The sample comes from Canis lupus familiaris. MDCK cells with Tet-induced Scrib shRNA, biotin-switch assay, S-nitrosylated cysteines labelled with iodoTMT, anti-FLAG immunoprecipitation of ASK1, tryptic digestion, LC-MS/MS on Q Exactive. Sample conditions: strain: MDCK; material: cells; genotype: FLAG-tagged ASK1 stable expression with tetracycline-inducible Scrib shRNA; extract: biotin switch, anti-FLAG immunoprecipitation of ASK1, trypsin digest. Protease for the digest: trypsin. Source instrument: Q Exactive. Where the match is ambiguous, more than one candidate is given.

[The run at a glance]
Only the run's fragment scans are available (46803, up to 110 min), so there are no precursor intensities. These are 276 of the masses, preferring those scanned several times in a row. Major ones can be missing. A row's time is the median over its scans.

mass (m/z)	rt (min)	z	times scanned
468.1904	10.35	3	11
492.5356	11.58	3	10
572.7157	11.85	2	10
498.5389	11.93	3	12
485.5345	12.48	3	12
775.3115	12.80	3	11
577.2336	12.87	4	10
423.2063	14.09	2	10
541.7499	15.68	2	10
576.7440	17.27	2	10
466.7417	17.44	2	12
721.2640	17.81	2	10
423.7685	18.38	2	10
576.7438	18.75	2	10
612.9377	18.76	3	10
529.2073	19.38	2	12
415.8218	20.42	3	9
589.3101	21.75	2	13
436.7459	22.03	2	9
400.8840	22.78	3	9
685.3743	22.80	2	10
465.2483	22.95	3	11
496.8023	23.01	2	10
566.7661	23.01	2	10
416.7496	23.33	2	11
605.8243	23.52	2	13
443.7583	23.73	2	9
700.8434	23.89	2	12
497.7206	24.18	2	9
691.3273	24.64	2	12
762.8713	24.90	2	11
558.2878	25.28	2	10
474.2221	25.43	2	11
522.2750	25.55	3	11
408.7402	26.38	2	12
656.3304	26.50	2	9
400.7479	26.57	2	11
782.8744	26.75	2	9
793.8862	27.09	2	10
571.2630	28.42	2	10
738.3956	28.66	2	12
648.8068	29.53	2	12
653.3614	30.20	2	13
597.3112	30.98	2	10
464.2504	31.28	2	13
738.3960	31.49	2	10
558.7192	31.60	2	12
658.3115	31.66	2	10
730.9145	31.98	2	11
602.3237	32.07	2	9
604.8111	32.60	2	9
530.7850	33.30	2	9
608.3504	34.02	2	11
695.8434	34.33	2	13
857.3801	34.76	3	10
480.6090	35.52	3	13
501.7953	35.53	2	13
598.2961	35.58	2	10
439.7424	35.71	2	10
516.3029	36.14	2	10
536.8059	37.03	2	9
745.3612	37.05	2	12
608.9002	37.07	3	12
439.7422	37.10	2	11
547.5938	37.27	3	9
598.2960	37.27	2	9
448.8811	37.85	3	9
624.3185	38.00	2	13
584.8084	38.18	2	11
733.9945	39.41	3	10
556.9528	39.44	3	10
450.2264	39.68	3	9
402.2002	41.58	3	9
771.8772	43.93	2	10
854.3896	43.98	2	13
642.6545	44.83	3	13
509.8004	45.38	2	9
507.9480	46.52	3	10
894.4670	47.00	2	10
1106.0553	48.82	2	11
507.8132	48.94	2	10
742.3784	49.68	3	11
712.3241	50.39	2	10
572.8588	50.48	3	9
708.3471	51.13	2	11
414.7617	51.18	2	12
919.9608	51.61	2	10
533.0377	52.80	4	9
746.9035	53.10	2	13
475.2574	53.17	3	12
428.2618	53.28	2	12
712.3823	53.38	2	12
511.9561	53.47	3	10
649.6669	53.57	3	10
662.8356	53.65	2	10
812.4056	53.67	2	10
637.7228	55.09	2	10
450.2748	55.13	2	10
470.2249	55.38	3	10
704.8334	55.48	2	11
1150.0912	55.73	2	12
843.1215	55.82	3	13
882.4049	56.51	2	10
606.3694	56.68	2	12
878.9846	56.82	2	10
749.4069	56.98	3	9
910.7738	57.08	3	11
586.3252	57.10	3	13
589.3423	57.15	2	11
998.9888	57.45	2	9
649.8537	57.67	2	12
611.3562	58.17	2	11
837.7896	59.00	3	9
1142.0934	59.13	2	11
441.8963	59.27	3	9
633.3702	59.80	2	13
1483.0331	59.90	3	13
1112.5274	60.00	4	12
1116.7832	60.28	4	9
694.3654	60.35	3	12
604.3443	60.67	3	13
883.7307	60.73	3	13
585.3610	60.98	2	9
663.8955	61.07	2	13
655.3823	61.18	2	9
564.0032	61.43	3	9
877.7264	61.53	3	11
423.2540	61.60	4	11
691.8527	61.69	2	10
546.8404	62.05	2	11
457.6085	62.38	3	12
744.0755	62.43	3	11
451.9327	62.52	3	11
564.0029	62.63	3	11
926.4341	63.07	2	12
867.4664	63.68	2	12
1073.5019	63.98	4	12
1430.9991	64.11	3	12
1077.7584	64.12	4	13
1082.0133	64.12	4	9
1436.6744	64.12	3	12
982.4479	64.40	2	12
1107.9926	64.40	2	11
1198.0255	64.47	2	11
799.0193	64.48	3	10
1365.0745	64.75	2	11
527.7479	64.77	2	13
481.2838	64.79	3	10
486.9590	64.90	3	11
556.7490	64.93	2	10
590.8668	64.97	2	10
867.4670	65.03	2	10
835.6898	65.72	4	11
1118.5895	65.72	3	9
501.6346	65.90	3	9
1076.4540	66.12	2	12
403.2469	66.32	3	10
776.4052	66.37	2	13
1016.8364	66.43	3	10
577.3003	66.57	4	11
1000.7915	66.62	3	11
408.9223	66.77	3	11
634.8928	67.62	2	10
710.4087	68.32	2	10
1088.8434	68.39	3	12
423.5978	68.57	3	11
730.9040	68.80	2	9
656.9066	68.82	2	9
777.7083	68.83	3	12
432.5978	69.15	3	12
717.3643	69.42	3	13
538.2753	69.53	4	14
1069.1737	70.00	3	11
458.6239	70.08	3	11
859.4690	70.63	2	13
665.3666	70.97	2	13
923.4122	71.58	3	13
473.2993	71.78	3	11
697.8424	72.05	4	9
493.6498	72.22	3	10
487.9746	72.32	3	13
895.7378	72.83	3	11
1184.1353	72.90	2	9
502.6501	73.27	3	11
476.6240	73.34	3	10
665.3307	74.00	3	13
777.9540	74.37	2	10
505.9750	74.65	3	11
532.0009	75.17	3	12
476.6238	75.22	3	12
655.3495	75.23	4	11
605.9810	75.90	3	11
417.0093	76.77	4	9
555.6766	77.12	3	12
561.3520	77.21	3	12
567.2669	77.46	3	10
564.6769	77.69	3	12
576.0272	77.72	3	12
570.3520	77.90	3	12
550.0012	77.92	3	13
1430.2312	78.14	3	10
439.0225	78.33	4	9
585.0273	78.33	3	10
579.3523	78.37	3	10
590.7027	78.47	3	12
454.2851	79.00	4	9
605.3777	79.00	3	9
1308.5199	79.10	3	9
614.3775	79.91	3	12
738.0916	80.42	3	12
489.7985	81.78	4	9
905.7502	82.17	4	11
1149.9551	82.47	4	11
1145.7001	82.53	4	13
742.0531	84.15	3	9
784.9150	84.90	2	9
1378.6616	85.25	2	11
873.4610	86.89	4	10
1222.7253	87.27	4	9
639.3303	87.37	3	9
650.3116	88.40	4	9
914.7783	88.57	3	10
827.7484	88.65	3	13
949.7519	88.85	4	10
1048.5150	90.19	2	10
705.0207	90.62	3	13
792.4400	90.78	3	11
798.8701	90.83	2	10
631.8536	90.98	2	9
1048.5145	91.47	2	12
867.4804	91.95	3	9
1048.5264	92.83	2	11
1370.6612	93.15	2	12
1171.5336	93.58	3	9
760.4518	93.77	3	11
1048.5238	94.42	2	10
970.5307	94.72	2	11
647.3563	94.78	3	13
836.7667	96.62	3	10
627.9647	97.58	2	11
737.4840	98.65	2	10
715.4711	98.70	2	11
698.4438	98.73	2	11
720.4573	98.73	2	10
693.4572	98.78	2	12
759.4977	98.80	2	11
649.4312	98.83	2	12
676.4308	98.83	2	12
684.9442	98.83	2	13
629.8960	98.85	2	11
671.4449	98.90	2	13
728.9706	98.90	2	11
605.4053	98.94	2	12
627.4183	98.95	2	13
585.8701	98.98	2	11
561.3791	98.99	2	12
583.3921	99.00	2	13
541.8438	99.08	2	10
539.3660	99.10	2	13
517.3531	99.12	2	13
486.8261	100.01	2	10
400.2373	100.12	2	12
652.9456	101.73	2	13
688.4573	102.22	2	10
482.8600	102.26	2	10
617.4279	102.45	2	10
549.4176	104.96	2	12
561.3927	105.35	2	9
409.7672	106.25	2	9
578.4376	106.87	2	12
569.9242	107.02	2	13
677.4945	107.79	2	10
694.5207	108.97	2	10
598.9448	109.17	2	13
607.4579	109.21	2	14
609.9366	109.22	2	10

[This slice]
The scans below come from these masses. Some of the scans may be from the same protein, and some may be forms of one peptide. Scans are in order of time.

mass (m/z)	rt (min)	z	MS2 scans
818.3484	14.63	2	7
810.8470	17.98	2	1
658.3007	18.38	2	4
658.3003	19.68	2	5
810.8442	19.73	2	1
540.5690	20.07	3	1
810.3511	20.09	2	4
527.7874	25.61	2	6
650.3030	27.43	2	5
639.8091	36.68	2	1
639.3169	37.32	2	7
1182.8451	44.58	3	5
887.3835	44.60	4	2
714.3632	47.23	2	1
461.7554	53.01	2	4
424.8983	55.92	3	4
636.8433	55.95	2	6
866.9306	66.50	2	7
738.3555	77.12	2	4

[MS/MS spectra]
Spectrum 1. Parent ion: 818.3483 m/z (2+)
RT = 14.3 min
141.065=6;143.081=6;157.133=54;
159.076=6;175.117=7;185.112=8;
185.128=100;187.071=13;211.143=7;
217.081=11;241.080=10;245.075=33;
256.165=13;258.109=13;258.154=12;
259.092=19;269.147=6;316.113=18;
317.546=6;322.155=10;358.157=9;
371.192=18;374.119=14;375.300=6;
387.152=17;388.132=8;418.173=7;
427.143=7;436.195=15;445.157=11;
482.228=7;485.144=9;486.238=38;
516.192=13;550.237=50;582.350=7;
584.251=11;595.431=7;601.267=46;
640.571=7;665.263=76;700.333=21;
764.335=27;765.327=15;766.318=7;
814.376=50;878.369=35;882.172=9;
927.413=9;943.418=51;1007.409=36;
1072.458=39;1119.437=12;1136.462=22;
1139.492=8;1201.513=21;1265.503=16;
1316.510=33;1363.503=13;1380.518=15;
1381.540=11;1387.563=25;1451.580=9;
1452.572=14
Fragment ions: 175.117 y1 +R, 322.155 y2 +M(ox), 436.195 y3 +N, 550.237 y4 +N, 665.263 y5 +D, 764.335 y6 +V, 878.369 y7 +N, 1007.409 y8 +E, 1136.462 y9 +E, 1265.503 y10 +E, 1380.518 y11 +D, 1451.580 y12 +A, 185.128 b2 +LA, 256.165 b3 +A, 371.192 b4 +D, 258.154 y2-CH4SO, 486.238 y4-CH4SO, 601.267 y5-CH4SO, 700.333 y6-CH4SO, 814.376 y7-CH4SO, 943.418 y8-CH4SO, 1072.458 y9-CH4SO, 1119.437 y9-NH3, 1363.503 y11-NH3, 1387.563 y12-CH4SO, 482.228 b5-H2O, 157.133 a2, 143.081 int(AA), 159.076 int(AD-CO), 187.071 int(AD), 217.081 int(DE-CO), 241.080 int(EE-H2O), 245.075 int(DE), 258.109 int(AAD), 259.092 int(EE), 316.113 int(ADE), 374.119 int(DEE), 387.152 int(AADE), 388.132 int(EEE), 445.157 int(ADEE), 1452.572 y12 M+1
Interpretation: LAADEEENVDNNM(ox)R (confidence 0.99)

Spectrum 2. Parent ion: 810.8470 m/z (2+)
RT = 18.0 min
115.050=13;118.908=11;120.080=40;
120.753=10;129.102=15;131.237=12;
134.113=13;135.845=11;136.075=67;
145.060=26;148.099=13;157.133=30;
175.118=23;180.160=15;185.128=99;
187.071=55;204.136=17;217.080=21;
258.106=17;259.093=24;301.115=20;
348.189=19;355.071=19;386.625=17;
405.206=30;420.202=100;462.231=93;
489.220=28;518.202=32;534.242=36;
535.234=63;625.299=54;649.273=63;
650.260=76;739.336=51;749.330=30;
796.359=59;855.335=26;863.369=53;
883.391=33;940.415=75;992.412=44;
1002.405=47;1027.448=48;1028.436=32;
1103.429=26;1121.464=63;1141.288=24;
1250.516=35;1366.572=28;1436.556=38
Compared with scan 1, the neutral mass is about 15.00 Da lighter. Recurring here: that scan's b2 and y1. Moved by the same mass: that scan's y4 to 535.234, y5 to 650.260, y6 to 749.330, y7 to 863.369, y8 to 992.412.
Fragment ions: 175.118 y1 +R, 420.202 y3 +NM, 535.234 y4 +N(deam), 650.260 y5 +D, 749.330 y6 +V, 863.369 y7 +N, 992.412 y8 +E, 1121.464 y9 +E, 1250.516 y10 +E, 1436.556 y12 +AD, 185.128 b2 +LA, 518.202 y4-NH3, 1103.429 y9-H2O, 855.335 b8-NH3, 157.133 a2
Interpretation: LAADEEENVDN(deam)NMR (confidence 0.95)

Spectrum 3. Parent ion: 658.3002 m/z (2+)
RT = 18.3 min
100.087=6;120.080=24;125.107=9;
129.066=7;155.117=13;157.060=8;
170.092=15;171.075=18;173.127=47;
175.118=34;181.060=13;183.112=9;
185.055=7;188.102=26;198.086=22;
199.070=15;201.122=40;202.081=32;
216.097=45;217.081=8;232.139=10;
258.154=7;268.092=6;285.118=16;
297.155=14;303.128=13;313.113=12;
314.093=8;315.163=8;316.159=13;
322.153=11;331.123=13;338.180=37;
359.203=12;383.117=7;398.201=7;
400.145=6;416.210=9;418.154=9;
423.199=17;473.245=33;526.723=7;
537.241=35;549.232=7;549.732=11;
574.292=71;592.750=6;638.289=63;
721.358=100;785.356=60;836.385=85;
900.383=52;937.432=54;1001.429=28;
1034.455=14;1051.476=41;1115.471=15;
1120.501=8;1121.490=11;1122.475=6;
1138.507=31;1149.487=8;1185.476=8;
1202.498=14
Fragment ions: 175.118 y1 +R, 322.153 y2 +M(ox), 423.199 y3 +T, 537.241 y4 +N, 638.289 y5 +T, 785.356 y6 +F, 900.383 y7 +D, 1001.429 y8 +T, 1115.471 y9 +N, 1202.498 y10 +S, 201.122 b2 +LS, 315.163 b3 +N, 416.210 b4 +T, 258.154 y2-CH4SO, 359.203 y3-CH4SO, 473.245 y4-CH4SO, 574.292 y5-CH4SO, 721.358 y6-CH4SO, 836.385 y7-CH4SO, 937.432 y8-CH4SO, 1051.476 y9-CH4SO, 549.232 y9-H2O++, 549.732 y9-NH3++, 1138.507 y10-CH4SO, 1185.476 y10-NH3, 592.750 y10-H2O++, 183.112 b2-H2O, 297.155 b3-H2O, 398.201 b4-H2O, 173.127 a2, 285.118 int(SNT-H2O), 303.128 int(SNT), 313.113 int(NTD-H2O), 331.123 int(NTD), 418.154 int(SNTD), 120.080 Imm-F
Interpretation: LSNTDFTNTM(ox)R (confidence 0.99)

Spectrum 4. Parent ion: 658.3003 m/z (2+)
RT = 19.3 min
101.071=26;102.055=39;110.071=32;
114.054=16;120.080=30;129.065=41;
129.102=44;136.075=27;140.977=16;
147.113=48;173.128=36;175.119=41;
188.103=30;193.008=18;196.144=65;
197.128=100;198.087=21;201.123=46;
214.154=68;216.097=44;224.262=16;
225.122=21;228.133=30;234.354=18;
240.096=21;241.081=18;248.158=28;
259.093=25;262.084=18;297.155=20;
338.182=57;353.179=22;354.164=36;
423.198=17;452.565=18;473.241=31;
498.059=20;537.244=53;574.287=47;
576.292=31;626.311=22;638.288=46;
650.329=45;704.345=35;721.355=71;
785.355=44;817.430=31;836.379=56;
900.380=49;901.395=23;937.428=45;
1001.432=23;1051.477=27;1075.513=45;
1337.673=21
The same precursor as scan 3. The peaks in common include scan 3's b2, y1, y3, y4, y5, y6, y7 and y8.
Fragment ions: 175.119 y1 +R, 423.198 y3 +TM(ox), 537.244 y4 +N, 638.288 y5 +T, 785.355 y6 +F, 900.380 y7 +D, 1001.432 y8 +T, 201.123 b2 +LS, 473.241 y4-CH4SO, 721.355 y6-CH4SO, 937.428 y8-CH4SO, 1051.477 y9-CH4SO, 297.155 b3-H2O, 173.128 a2, 120.080 Imm-F
Interpretation: LSNTDFTNTM(ox)R (confidence 0.99)

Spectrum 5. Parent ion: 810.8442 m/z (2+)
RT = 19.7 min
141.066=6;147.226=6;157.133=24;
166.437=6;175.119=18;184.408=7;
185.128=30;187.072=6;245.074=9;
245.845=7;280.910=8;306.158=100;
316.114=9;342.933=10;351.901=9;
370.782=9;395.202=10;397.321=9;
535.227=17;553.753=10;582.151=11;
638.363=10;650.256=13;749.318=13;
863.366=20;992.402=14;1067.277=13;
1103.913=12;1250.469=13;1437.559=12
Same precursor as scan 2, but 2 min later. A modification may sit on another residue here, which would move the fragments between the two sites. The peaks in common include that scan's b2, y1, y4, y5, y6, y7 and y8.
Fragment ions: 175.119 y1 +R, 306.158 y2 +M, 535.227 y4 +NN(deam), 650.256 y5 +D, 749.318 y6 +V, 863.366 y7 +N, 992.402 y8 +E, 185.128 b2 +LA, 157.133 a2, 187.072 int(AD), 245.074 int(DE), 316.114 int(ADE)
Interpretation: LAADEEENVDNN(deam)MR (confidence 0.98)

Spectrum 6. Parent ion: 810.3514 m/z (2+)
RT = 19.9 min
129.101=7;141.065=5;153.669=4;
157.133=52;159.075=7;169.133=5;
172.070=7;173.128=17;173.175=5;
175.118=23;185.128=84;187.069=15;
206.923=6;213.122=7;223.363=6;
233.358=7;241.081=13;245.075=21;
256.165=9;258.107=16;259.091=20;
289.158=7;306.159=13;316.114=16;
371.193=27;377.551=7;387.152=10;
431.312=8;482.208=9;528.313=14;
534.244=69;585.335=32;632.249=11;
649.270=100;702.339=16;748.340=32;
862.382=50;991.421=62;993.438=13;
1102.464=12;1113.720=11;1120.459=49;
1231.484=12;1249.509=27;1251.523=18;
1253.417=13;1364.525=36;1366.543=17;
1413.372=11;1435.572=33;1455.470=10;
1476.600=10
Compared with scan 5, this peptide measures about 0.99 Da lighter. Recurring here: that scan's b2, y1 and y2. Moved by the same mass: that scan's y4 to 534.244, y5 to 649.270, y6 to 748.340, y7 to 862.382, y8 to 991.421.
Fragment ions: 175.118 y1 +R, 306.159 y2 +M, 534.244 y4 +NN, 649.270 y5 +D, 748.340 y6 +V, 862.382 y7 +N, 991.421 y8 +E, 1120.459 y9 +E, 1249.509 y10 +E, 1364.525 y11 +D, 1435.572 y12 +A, 185.128 b2 +LA, 256.165 b3 +A, 371.193 b4 +D, 632.249 y5-NH3, 1102.464 y9-H2O, 157.133 a2, 159.075 int(AD-CO), 187.069 int(AD), 241.081 int(EE-H2O), 245.075 int(DE), 258.107 int(AAD), 259.091 int(EE), 316.114 int(ADE), 387.152 int(AADE)
Interpretation: LAADEEENVDNNMR (confidence 0.99)

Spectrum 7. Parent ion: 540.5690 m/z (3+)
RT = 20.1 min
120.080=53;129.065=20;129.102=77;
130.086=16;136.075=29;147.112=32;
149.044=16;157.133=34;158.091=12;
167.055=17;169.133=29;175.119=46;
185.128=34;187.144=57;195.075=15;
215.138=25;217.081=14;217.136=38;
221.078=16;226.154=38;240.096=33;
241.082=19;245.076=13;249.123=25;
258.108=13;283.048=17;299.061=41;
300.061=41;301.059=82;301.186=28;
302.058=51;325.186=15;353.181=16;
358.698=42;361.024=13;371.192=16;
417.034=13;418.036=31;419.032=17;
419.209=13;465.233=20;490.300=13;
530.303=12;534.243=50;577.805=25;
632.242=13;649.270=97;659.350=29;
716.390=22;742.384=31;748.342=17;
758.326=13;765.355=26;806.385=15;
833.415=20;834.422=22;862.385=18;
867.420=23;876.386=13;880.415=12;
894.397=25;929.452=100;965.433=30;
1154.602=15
The same neutral mass as scan 6, in a different charge state and at about the same time. The peaks in common include scan 6's b2, b4, y1, y4, y5, y6 and y7.
Fragment ions: 175.119 y1 +R, 534.243 y4 +NNM, 649.270 y5 +D, 748.342 y6 +V, 862.385 y7 +N, 185.128 b2 +LA, 371.192 b4 +AD, 758.326 b7 +EEE, 158.091 y1-NH3, 632.242 y5-NH3, 353.181 b4-H2O, 157.133 a2, 258.108 int(AAD)
Interpretation: LAADEEENVDNNMR (confidence 0.99)

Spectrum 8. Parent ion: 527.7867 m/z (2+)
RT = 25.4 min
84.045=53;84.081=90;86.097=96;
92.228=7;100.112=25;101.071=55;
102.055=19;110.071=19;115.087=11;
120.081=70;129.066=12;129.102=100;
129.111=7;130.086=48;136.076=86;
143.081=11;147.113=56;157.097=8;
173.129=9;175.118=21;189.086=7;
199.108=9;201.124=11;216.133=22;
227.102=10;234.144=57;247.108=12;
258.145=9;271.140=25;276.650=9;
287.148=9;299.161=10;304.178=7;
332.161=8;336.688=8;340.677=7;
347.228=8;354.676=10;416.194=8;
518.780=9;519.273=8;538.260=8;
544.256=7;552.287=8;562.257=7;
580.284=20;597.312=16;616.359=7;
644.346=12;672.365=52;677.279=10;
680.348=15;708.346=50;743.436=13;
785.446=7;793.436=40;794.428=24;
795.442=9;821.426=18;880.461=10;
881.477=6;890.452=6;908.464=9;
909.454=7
Fragment ions: 147.113 y1 +K, 234.144 y2 +S, 347.228 y3 +L, 304.178 b2 +FR, 580.284 b4 +EF, 708.346 b5 +Q, 354.676 b5++, 821.426 b6 +L, 908.464 b7 +S, 129.102 y1-H2O, 130.086 y1-NH3, 216.133 y2-H2O, 287.148 b2-NH3, 416.194 b3-NH3, 890.452 b7-H2O, 680.348 a5, 793.436 a6, 880.461 a7, 518.780 p-H2O++, 519.273 p-NH3++, 84.045 Imm-E-H2O, 84.081 Imm-K-NH3, 86.097 Imm-L/I, 101.071 Imm-Q, 102.055 Imm-E, 120.081 Imm-F
Interpretation: FREFQLSK (confidence 0.99)

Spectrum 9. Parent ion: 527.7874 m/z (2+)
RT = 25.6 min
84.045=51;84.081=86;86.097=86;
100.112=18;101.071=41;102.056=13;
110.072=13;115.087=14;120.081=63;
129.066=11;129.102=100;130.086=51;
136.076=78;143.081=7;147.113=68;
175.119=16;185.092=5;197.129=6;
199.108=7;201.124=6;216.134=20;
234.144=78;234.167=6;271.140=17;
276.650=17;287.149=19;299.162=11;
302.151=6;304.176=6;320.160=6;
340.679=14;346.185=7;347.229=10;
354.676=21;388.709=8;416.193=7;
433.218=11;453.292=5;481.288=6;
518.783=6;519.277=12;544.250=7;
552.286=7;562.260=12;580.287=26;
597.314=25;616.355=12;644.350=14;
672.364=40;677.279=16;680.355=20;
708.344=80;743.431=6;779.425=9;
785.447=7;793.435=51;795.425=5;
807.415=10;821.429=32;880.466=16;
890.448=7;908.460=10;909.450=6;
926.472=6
Same precursor as scan 8 and at about the same time. Shared peaks include that scan's b4, b5, b5++, b6, b7, y1, y2 and y3.
Fragment ions: 147.113 y1 +K, 234.144 y2 +S, 347.229 y3 +L, 304.176 b2 +FR, 433.218 b3 +E, 580.287 b4 +F, 708.344 b5 +Q, 354.676 b5++, 821.429 b6 +L, 908.460 b7 +S, 129.102 y1-H2O, 130.086 y1-NH3, 216.134 y2-H2O, 287.149 b2-NH3, 416.193 b3-NH3, 890.448 b7-H2O, 680.355 a5, 793.435 a6, 880.466 a7, 518.783 p-H2O++, 519.277 p-NH3++, 201.124 int(LS), 84.045 Imm-E-H2O, 84.081 Imm-K-NH3, 86.097 Imm-L/I, 101.071 Imm-Q, 102.056 Imm-E, 120.081 Imm-F
Interpretation: FREFQLSK (confidence 0.99)

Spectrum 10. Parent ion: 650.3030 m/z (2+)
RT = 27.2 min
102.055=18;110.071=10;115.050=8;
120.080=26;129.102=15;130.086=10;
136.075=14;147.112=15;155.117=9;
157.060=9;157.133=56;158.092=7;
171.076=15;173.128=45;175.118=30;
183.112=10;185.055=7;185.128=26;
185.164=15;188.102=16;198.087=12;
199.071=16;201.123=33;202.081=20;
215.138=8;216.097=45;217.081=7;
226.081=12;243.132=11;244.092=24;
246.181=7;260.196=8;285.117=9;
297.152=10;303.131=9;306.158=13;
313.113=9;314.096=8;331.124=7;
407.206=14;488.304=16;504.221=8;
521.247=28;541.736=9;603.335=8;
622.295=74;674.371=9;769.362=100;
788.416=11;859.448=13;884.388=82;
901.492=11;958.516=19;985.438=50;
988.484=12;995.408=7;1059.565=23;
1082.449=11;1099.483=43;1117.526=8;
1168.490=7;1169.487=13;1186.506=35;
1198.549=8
Against scan 3, the neutral mass is about 15.99 Da lighter. Recurring here: scan 3's b2 and y1. Shifted by that mass: that scan's y2 to 306.158, y3 to 407.206, y4 to 521.247, y5 to 622.295, y6 to 769.362.
Fragment ions: 175.118 y1 +R, 306.158 y2 +M, 407.206 y3 +T, 521.247 y4 +N, 622.295 y5 +T, 769.362 y6 +F, 884.388 y7 +D, 985.438 y8 +T, 1099.483 y9 +N, 1186.506 y10 +S, 201.123 b2 +LS, 158.092 y1-NH3, 504.221 y4-NH3, 1082.449 y9-NH3, 1168.490 y10-H2O, 1169.487 y10-NH3, 183.112 b2-H2O, 297.152 b3-H2O, 173.128 a2, 188.102 int(NT-CO), 198.087 int(NT-H2O), 199.071 int(TD-H2O), 202.081 int(SN), 216.097 int(NT), 217.081 int(TD), 285.117 int(SNT-H2O), 303.131 int(SNT), 313.113 int(NTD-H2O), 331.124 int(NTD), 120.080 Imm-F
Interpretation: LSNTDFTNTMR (confidence 0.99)

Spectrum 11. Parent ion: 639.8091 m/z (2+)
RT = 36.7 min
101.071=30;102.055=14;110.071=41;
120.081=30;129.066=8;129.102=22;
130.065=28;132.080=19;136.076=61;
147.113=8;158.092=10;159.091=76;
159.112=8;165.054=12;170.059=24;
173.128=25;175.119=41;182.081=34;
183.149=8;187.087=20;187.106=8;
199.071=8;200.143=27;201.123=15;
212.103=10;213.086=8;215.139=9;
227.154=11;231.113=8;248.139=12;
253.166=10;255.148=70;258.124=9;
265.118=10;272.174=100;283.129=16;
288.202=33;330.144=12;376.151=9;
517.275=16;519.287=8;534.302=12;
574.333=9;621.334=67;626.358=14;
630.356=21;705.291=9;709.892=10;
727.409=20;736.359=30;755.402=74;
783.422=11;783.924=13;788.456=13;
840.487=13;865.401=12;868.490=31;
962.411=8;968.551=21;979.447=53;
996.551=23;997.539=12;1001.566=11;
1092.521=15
Fragment ions: 175.119 y1 +R, 272.174 y2 +P, 534.302 y4 +YV, 621.334 y5 +S, 736.359 y6 +N(deam), 865.401 y7 +E, 979.447 y8 +N, 1092.521 y9 +L, 158.092 y1-NH3, 255.148 y2-NH3, 517.275 y4-NH3, 962.411 y8-NH3, 102.055 Imm-E, 136.076 Imm-Y, 159.091 Imm-W
Interpretation: WLNEN(deam)SYVPR (confidence 0.99)

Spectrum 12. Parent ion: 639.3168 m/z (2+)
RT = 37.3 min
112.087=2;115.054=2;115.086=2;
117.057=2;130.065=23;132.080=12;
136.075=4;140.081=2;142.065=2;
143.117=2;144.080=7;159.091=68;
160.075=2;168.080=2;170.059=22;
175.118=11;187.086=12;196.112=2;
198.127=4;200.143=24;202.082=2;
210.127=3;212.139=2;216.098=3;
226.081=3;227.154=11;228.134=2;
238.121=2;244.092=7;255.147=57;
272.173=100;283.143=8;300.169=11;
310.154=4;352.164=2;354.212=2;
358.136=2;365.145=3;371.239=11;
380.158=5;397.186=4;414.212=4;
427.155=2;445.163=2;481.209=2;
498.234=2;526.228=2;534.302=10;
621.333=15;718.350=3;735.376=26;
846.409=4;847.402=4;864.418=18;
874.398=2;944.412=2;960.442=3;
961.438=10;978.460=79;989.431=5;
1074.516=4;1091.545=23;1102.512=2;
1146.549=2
Compared with scan 11, the neutral mass is about 0.98 Da lighter. Recurring here: that scan's y1, y2, y4 and y5. Shifted by that mass: that scan's y6 to 735.376, y7 to 864.418, y8 to 978.460, y9 to 1091.545.
Fragment ions: 175.118 y1 +R, 272.173 y2 +P, 371.239 y3 +V, 534.302 y4 +Y, 621.333 y5 +S, 735.376 y6 +N, 864.418 y7 +E, 978.460 y8 +N, 1091.545 y9 +L, 300.169 b2 +WL, 414.212 b3 +N, 255.147 y2-NH3, 354.212 y3-NH3, 718.350 y6-NH3, 846.409 y7-H2O, 960.442 y8-H2O, 961.438 y8-NH3, 1074.516 y9-NH3, 397.186 b3-NH3, 526.228 b4-NH3, 989.431 b8-NH3, 202.082 int(NS), 216.098 int(NE-CO), 226.081 int(NE-H2O), 228.134 int(LN), 244.092 int(NE), 358.136 int(NEN), 365.145 int(NSY), 445.163 int(NENS), 112.087 Imm-R-NH3, 136.075 Imm-Y, 159.091 Imm-W
Interpretation: WLNENSYVPR (confidence 0.99)

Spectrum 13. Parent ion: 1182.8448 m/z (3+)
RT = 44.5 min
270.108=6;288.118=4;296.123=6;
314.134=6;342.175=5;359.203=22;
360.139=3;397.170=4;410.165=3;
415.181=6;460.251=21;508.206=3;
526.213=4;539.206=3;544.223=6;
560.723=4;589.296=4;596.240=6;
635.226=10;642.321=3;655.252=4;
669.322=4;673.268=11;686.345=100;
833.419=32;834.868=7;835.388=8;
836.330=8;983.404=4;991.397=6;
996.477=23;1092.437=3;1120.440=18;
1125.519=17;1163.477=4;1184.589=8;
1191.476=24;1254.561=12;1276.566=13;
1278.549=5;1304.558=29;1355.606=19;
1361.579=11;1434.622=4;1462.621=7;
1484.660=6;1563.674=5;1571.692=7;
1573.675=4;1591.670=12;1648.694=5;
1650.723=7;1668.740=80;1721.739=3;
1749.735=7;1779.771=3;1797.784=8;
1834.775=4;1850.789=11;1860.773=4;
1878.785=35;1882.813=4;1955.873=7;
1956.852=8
Fragment ions: 359.203 y3 +PSR, 460.251 y4 +T, 589.296 y5 +E, 686.345 y6 +P, 833.419 y7 +F, 996.477 y8 +Y, 1125.519 y9 +E, 1254.561 y10 +E, 1355.606 y11 +T, 1484.660 y12 +E, 1571.692 y13 +S, 1668.740 y14 +P, 834.868 y14++, 1797.784 y15 +E, 635.226 b5, 991.397 b9, 1120.440 b10 +E, 560.723 b10++, 1191.476 b11 +A, 596.240 b11++, 1304.558 b12 +L, 1361.579 b13 +G, 1462.621 b14 +T, 1591.670 b15 +E, 1648.694 b16 +G, 1749.735 b17 +T, 1878.785 b18 +E, 342.175 y3-NH3, 669.322 y6-NH3, 1650.723 y14-H2O, 1779.771 y15-H2O, 1573.675 b15-H2O, 1860.773 b18-H2O, 1092.437 a10, 1163.477 a11, 1276.566 a12, 1563.674 a15, 1721.739 a17, 1850.789 a18, 270.108 int(GTE-H2O), 288.118 int(GTE), 296.123 int(EPS-H2O), 314.134 int(EPS), 360.139 int(ETE), 415.181 int(TEPS), 544.223 int(PSETE), 673.268 int(PSETEE)
Interpretation: AEC[+45.9877]ERPTGTEALGTEGTEPSETEEYFPETPSR (confidence 0.90)

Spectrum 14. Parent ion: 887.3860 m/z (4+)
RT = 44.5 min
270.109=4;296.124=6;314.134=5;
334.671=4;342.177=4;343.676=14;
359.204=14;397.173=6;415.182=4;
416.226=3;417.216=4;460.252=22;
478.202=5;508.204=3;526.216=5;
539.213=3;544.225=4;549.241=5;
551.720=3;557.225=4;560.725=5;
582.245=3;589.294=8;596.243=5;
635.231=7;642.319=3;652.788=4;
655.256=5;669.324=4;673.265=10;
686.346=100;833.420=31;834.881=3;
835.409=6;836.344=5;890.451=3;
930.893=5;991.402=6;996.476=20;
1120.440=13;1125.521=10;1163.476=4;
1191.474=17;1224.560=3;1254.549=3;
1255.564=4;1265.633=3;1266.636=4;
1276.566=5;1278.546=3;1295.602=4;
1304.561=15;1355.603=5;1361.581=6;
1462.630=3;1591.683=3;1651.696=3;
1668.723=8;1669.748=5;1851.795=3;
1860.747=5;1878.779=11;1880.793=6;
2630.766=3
Same neutral mass as scan 13, at another charge and at about the same time. Shared peaks include that scan's y6, y7, y8, y9, y10, y11, y14 and y14++.
Fragment ions: 359.204 y3 +PSR, 460.252 y4 +T, 589.294 y5 +E, 686.346 y6 +P, 343.676 y6++, 833.420 y7 +F, 417.216 y7++, 996.476 y8 +Y, 1125.521 y9 +E, 1254.549 y10 +E, 1355.603 y11 +T, 1668.723 y14 +PSE, 834.881 y14++, 1278.546 y23++, 635.231 b5, 991.402 b9, 1120.440 b10 +E, 560.725 b10++, 1191.474 b11 +A, 596.243 b11++, 1304.561 b12 +L, 652.788 b12++, 1361.581 b13 +G, 1462.630 b14 +T, 1591.683 b15 +E, 1878.779 b18 +GTE, 342.177 y3-NH3, 669.324 y6-NH3, 334.671 y6-H2O++, 1651.696 y14-NH3, 1880.793 y16-H2O, 551.720 b10-H2O++, 1860.747 b18-H2O, 930.893 b18-H2O++, 1163.476 a11, 1276.566 a12, 296.124 int(EPS-H2O), 314.134 int(EPS), 415.182 int(TEPS), 544.225 int(PSETE), 673.265 int(PSETEE)
Interpretation: AEC[+45.9877]ERPTGTEALGTEGTEPSETEEYFPETPSR (confidence 0.90)

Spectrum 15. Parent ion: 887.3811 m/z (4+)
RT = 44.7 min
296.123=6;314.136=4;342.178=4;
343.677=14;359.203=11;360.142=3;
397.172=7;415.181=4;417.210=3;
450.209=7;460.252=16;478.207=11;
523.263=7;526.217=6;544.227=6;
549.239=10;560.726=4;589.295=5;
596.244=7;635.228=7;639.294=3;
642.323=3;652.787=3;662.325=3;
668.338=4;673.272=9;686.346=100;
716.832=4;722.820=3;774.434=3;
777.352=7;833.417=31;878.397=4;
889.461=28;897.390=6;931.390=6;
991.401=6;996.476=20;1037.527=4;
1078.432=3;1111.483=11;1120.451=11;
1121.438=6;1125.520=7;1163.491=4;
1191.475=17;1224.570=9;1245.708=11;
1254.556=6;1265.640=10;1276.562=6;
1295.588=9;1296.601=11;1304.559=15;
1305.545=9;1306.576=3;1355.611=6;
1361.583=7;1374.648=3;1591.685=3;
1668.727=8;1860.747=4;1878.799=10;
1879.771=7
Same neutral mass as scan 13, in a different charge state and at about the same time. Recurring here: scan 13's y5, y6, y7, y8, y9, y10, y11 and y14.
Fragment ions: 359.203 y3 +PSR, 460.252 y4 +T, 589.295 y5 +E, 686.346 y6 +P, 343.677 y6++, 833.417 y7 +F, 417.210 y7++, 996.476 y8 +Y, 1125.520 y9 +E, 1254.556 y10 +E, 1355.611 y11 +T, 1668.727 y14 +PSE, 635.228 b5, 991.401 b9, 1120.451 b10 +E, 560.726 b10++, 1191.475 b11 +A, 596.244 b11++, 1304.559 b12 +L, 652.787 b12++, 1361.583 b13 +G, 1591.685 b15 +TE, 1878.799 b18 +GTE, 342.178 y3-NH3, 668.338 y6-H2O, 777.352 y13-H2O++, 722.820 b14-H2O++, 931.390 b18-NH3++, 1276.562 a12, 296.123 int(EPS-H2O), 314.136 int(EPS), 360.142 int(ETE), 415.181 int(TEPS), 544.227 int(PSETE), 673.272 int(PSETEE)
Interpretation: AEC[+45.9877]ERPTGTEALGTEGTEPSETEEYFPETPSR (confidence 0.90)

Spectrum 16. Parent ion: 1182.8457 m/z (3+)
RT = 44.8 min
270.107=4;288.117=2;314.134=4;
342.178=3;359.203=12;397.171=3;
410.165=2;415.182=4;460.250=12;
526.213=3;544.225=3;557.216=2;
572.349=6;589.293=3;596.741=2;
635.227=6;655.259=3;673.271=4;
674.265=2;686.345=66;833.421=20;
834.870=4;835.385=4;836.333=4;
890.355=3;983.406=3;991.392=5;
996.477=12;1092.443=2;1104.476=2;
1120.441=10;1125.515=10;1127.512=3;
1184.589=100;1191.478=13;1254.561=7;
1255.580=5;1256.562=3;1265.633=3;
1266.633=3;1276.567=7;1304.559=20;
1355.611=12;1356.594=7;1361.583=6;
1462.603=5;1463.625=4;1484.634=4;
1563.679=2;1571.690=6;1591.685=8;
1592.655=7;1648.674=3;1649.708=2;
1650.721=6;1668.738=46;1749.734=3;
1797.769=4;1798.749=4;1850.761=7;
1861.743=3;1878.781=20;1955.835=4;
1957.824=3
Same neutral mass as scan 14, at another charge and at about the same time. Recurring here: that scan's y6, y7, y8, y9, y10, y11, y14 and y14++.
Fragment ions: 359.203 y3 +PSR, 460.250 y4 +T, 589.293 y5 +E, 686.345 y6 +P, 833.421 y7 +F, 996.477 y8 +Y, 1125.515 y9 +E, 1254.561 y10 +E, 1355.611 y11 +T, 1484.634 y12 +E, 1571.690 y13 +S, 1668.738 y14 +P, 834.870 y14++, 1797.769 y15 +E, 1955.835 y17 +GT, 635.227 b5, 890.355 b8 +PTG, 991.392 b9 +T, 1120.441 b10 +E, 1191.478 b11 +A, 1304.559 b12 +L, 1361.583 b13 +G, 1591.685 b15 +TE, 1648.674 b16 +G, 1749.734 b17 +T, 1878.781 b18 +E, 342.178 y3-NH3, 1650.721 y14-H2O, 1861.743 b18-NH3, 1957.824 b19-H2O, 1092.443 a10, 1276.567 a12, 1563.679 a15, 270.107 int(GTE-H2O), 288.117 int(GTE), 314.134 int(EPS), 415.182 int(TEPS), 544.225 int(PSETE), 673.271 int(PSETEE)
Interpretation: AEC[+45.9877]ERPTGTEALGTEGTEPSETEEYFPETPSR (confidence 0.90)

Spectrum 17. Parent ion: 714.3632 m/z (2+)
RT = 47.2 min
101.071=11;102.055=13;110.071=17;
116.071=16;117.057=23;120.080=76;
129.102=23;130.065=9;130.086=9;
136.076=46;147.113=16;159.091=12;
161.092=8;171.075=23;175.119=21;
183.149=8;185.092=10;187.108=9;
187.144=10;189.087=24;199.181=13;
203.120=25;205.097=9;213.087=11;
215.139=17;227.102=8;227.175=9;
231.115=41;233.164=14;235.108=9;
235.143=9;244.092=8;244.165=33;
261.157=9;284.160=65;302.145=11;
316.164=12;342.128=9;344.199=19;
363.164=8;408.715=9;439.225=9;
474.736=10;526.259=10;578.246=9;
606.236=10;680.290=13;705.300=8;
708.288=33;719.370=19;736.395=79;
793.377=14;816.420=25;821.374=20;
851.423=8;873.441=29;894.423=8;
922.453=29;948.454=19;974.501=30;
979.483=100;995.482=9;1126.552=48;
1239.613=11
Fragment ions: 175.119 y1 +R, 439.225 y3 +YT, 526.259 y4 +S, 736.395 y6 +PL, 922.453 y8 +GE, 979.483 y9 +G, 1126.552 y10 +F, 1239.613 y11 +L, 189.087 b2 +ST, 719.370 y6-NH3, 171.075 b2-H2O, 284.160 b3-H2O, 161.092 a2, 187.144 int(TL-CO), 205.097 int(FG), 215.139 int(TL), 227.102 int(EP), 233.164 int(LF-CO), 244.092 int(GGE), 261.157 int(LF), 102.055 Imm-E, 120.080 Imm-F, 136.076 Imm-Y
Interpretation: STLFGGEPLSYTR (confidence 0.99)

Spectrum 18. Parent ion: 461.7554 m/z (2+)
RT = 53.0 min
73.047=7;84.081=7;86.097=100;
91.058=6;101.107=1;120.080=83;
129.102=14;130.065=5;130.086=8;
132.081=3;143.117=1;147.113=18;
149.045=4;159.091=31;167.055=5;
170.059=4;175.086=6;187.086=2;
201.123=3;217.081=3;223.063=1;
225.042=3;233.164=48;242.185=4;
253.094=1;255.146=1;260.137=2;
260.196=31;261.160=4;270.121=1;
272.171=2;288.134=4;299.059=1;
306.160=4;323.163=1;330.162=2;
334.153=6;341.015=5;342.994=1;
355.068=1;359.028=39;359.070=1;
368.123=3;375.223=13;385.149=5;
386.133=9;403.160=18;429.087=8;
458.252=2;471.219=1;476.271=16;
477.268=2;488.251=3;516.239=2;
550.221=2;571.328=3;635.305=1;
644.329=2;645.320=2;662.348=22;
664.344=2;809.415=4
Fragment ions: 147.113 y1 +K, 260.196 y2 +L, 375.223 y3 +D, 476.271 y4 +T, 662.348 y5 +W, 809.415 y6 +F, 261.160 b2 +LF, 129.102 y1-H2O, 130.086 y1-NH3, 242.185 y2-H2O, 645.320 y5-NH3, 323.163 y5-NH3++, 233.164 a2, 217.081 int(TD), 260.137 int(WT-CO), 270.121 int(WT-H2O), 288.134 int(WT), 306.160 int(FW-CO), 330.162 int(TDL), 334.153 int(FW), 385.149 int(WTD-H2O), 403.160 int(WTD), 84.081 Imm-K-NH3, 86.097 Imm-L/I, 101.107 Imm-K, 120.080 Imm-F, 159.091 Imm-W
Interpretation: LFWTDLK (confidence 0.99)

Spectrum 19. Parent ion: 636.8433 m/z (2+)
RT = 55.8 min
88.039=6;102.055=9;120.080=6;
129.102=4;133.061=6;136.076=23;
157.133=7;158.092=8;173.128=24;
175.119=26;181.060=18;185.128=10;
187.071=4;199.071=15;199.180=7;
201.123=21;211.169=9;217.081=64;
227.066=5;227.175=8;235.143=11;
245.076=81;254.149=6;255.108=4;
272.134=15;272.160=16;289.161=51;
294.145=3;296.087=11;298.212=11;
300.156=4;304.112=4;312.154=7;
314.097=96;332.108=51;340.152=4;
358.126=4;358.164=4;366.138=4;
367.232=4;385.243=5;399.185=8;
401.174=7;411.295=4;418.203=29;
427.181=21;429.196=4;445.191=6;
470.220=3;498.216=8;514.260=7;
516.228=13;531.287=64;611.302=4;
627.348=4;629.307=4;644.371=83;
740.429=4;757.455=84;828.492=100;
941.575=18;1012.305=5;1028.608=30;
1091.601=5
Fragment ions: 175.119 y1 +R, 289.161 y2 +N, 418.203 y3 +E, 531.287 y4 +I, 644.371 y5 +L, 757.455 y6 +L, 828.492 y7 +A, 941.575 y8 +L, 1028.608 y9 +S, 245.076 b2 +DE, 332.108 b3 +S, 445.191 b4 +L, 516.228 b5 +A, 629.307 b6 +L, 158.092 y1-NH3, 272.134 y2-NH3, 401.174 y3-NH3, 514.260 y4-NH3, 627.348 y5-NH3, 740.429 y6-NH3, 227.066 b2-H2O, 314.097 b3-H2O, 427.181 b4-H2O, 498.216 b5-H2O, 611.302 b6-H2O, 88.039 a1, 217.081 a2, 304.112 a3, 157.133 int(LA-CO), 173.128 int(SL-CO), 185.128 int(LA), 199.180 int(LL-CO), 201.123 int(SL), 227.175 int(LL), 254.149 int(SLA-H2O), 272.160 int(SLA), 298.212 int(LAL), 385.243 int(SLAL), 411.295 int(LALL), 102.055 Imm-E
Interpretation: DESLALLIENR (confidence 0.99)

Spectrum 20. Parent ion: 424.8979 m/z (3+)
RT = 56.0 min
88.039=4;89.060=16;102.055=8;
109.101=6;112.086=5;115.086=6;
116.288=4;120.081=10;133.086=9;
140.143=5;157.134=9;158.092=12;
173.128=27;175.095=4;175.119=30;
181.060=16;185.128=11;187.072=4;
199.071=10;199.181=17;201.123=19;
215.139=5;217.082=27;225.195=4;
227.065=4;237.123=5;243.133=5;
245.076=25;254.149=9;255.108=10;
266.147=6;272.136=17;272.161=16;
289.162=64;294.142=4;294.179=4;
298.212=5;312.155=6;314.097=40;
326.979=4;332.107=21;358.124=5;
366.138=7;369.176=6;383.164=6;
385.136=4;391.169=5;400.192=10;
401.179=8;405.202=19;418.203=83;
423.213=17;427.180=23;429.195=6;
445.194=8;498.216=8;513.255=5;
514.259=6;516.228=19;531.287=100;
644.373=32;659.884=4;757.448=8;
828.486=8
Same neutral mass as scan 19, at another charge and at about the same time. Shared peaks include scan 19's b5, y1, y2, y3, y4, y5, y6 and y7.
Fragment ions: 175.119 y1 +R, 289.162 y2 +N, 418.203 y3 +E, 531.287 y4 +I, 266.147 y4++, 644.373 y5 +L, 757.448 y6 +L, 828.486 y7 +A, 245.076 b2 +DE, 332.107 b3 +S, 445.194 b4 +L, 516.228 b5 +A, 158.092 y1-NH3, 272.136 y2-NH3, 400.192 y3-H2O, 401.179 y3-NH3, 514.259 y4-NH3, 227.065 b2-H2O, 314.097 b3-H2O, 427.180 b4-H2O, 498.216 b5-H2O, 88.039 a1, 217.082 a2, 157.134 int(LA-CO), 173.128 int(SL-CO), 185.128 int(LA), 201.123 int(SL), 215.139 int(IE-CO), 243.133 int(IE), 254.149 int(SLA-H2O), 272.161 int(SLA), 298.212 int(LAL), 102.055 Imm-E, 112.086 Imm-R-NH3
Interpretation: DESLALLIENR (confidence 0.99)

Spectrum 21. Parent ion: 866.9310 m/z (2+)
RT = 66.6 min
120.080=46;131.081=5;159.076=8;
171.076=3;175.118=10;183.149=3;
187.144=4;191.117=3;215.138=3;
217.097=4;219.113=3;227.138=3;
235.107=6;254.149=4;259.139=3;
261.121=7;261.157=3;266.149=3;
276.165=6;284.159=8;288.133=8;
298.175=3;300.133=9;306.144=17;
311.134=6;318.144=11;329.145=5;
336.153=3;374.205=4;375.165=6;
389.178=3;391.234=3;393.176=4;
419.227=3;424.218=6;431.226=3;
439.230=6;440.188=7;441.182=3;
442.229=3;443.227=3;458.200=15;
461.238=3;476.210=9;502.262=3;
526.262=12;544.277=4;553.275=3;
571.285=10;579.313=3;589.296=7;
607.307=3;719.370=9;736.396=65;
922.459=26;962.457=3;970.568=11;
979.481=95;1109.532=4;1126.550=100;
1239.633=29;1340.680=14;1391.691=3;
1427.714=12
Compared with scan 17, this peptide measures about 305.14 Da heavier. Shared peaks include scan 17's y1, y3, y4, y6, y8, y9, y10 and y11.
Fragment ions: 175.118 y1 +R, 276.165 y2 +T, 439.230 y3 +Y, 526.262 y4 +S, 736.396 y6 +PL, 922.459 y8 +GE, 979.481 y9 +G, 1126.550 y10 +F, 1239.633 y11 +L, 1340.680 y12 +T, 1427.714 y13 +S, 159.076 b2 +SA, 306.144 b3 +F, 393.176 b4 +S, 607.307 b6 +TL, 259.139 y2-NH3, 719.370 y6-NH3, 962.457 y9-NH3, 1109.532 y10-NH3, 288.133 b3-H2O, 375.165 b4-H2O, 476.210 b5-H2O, 589.296 b6-H2O, 131.081 a2, 579.313 a6, 187.144 int(TL-CO), 191.117 int(AF-CO), 215.138 int(TL), 217.097 int(FS-H2O), 219.113 int(AF), 235.107 int(FS), 261.157 int(LF), 298.175 int(PLS), 318.144 int(FST-H2O), 336.153 int(FST), 419.227 int(TLFG), 461.238 int(PLSY), 120.080 Imm-F
Interpretation: SAFSTLFGGEPLSYTR (confidence 0.99)

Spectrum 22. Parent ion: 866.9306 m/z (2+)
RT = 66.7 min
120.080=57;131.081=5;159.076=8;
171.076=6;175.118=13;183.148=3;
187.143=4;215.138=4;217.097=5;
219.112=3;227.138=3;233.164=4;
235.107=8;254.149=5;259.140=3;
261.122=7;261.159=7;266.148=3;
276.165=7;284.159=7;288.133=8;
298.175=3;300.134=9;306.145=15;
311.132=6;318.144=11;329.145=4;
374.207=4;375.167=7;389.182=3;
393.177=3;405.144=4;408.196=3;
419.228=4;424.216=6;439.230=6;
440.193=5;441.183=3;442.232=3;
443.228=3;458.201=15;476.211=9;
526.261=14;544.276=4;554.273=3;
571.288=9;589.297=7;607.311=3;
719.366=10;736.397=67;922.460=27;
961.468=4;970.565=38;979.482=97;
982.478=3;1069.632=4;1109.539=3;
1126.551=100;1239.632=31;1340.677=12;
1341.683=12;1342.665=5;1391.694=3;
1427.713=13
The same precursor as scan 21 and at about the same time. Recurring here: that scan's y4, y6, y8, y9, y10, y11, y12 and y13.
Fragment ions: 175.118 y1 +R, 276.165 y2 +T, 439.230 y3 +Y, 526.261 y4 +S, 736.397 y6 +PL, 922.460 y8 +GE, 979.482 y9 +G, 1126.551 y10 +F, 1239.632 y11 +L, 1340.677 y12 +T, 1427.713 y13 +S, 159.076 b2 +SA, 306.145 b3 +F, 393.177 b4 +S, 607.311 b6 +TL, 259.140 y2-NH3, 719.366 y6-NH3, 961.468 y9-H2O, 288.133 b3-H2O, 375.167 b4-H2O, 476.211 b5-H2O, 589.297 b6-H2O, 131.081 a2, 187.143 int(TL-CO), 215.138 int(TL), 217.097 int(FS-H2O), 219.112 int(AF), 233.164 int(LF-CO), 235.107 int(FS), 261.159 int(LF), 298.175 int(PLS), 419.228 int(TLFG), 120.080 Imm-F, 1341.683 y12 M+1
Interpretation: SAFSTLFGGEPLSYTR (confidence 0.99)

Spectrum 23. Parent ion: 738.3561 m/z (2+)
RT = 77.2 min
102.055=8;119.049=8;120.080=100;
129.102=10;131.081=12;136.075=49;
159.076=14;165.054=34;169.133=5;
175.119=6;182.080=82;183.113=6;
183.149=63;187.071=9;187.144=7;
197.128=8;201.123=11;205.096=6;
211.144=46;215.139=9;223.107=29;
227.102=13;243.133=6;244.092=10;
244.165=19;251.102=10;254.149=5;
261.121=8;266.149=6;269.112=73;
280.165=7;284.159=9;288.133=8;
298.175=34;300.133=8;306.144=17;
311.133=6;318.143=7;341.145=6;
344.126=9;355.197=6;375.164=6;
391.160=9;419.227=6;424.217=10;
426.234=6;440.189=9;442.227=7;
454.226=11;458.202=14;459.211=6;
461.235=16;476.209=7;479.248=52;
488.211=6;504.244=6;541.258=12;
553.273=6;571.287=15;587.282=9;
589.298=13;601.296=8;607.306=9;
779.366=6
Relative to scan 22, this peptide measures about 257.15 Da lighter. Shared peaks include that scan's b2, b3 and b6. Moved by the same mass: scan 22's y3 to 182.080 (y1 here), y4 to 269.112 (y2 here), y6 to 479.248 (y4 here).
Fragment ions: 182.080 y1 +Y, 269.112 y2 +S, 479.248 y4 +PL, 159.076 b2 +SA, 306.144 b3 +F, 607.306 b6 +STL, 251.102 y2-H2O, 461.235 y4-H2O, 288.133 b3-H2O, 375.164 b4-H2O, 476.209 b5-H2O, 589.298 b6-H2O, 131.081 a2, 183.113 int(LS-H2O), 183.149 int(PL-CO), 187.071 int(GE), 187.144 int(TL-CO), 197.128 int(TL-H2O), 201.123 int(LS), 205.096 int(FG), 211.144 int(PL), 215.139 int(TL), 227.102 int(EP), 244.092 int(GGE), 280.165 int(PLS-H2O), 298.175 int(PLS), 341.145 int(GGEP), 391.160 int(FGGE), 419.227 int(TLFG), 102.055 Imm-E, 120.080 Imm-F, 136.075 Imm-Y
Interpretation: SAFSTLFGGEPLSY (confidence 0.90)

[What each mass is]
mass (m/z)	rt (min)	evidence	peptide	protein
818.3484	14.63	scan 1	LAADEEENVDNNM(ox)R	TFRC
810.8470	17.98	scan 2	LAADEEENVDN(deam)NMR	TFRC
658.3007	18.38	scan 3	LSNTDFTNTM(ox)R	TFRC
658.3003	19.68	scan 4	LSNTDFTNTM(ox)R	TFRC
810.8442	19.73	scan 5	LAADEEENVDNN(deam)MR	TFRC
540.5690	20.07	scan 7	LAADEEENVDNNMR	TFRC
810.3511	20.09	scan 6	LAADEEENVDNNMR	TFRC
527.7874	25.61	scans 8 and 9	FREFQLSK	TFRC
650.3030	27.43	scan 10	LSNTDFTNTMR	TFRC
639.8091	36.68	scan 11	WLNEN(deam)SYVPR	TFRC
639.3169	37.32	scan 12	WLNENSYVPR	TFRC
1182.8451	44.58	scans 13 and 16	AEC[+45.9877]ERPTGTEALGTEGTEPSETEEYFPETPSR	a variant or close relative of TFRC
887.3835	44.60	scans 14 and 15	AEC[+45.9877]ERPTGTEALGTEGTEPSETEEYFPETPSR	a variant or close relative of TFRC
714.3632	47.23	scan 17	STLFGGEPLSYTR	TFRC
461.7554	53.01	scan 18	LFWTDLK	TFRC
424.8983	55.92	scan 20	DESLALLIENR	TFRC
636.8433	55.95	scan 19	DESLALLIENR	TFRC
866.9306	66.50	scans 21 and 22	SAFSTLFGGEPLSYTR	TFRC
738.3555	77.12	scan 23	SAFSTLFGGEPLSY	TFRC

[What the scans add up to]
- Scans 1, 2, 3, 4, 5, 6, 7, 8, 9, 10, 11, 12, 13, 14, 15, 16, 17, 18, 19, 20, 21, 22 and 23: 10 peptides of Transferrin receptor protein 1 (TFRC, Q9GLD3) or of its close relatives.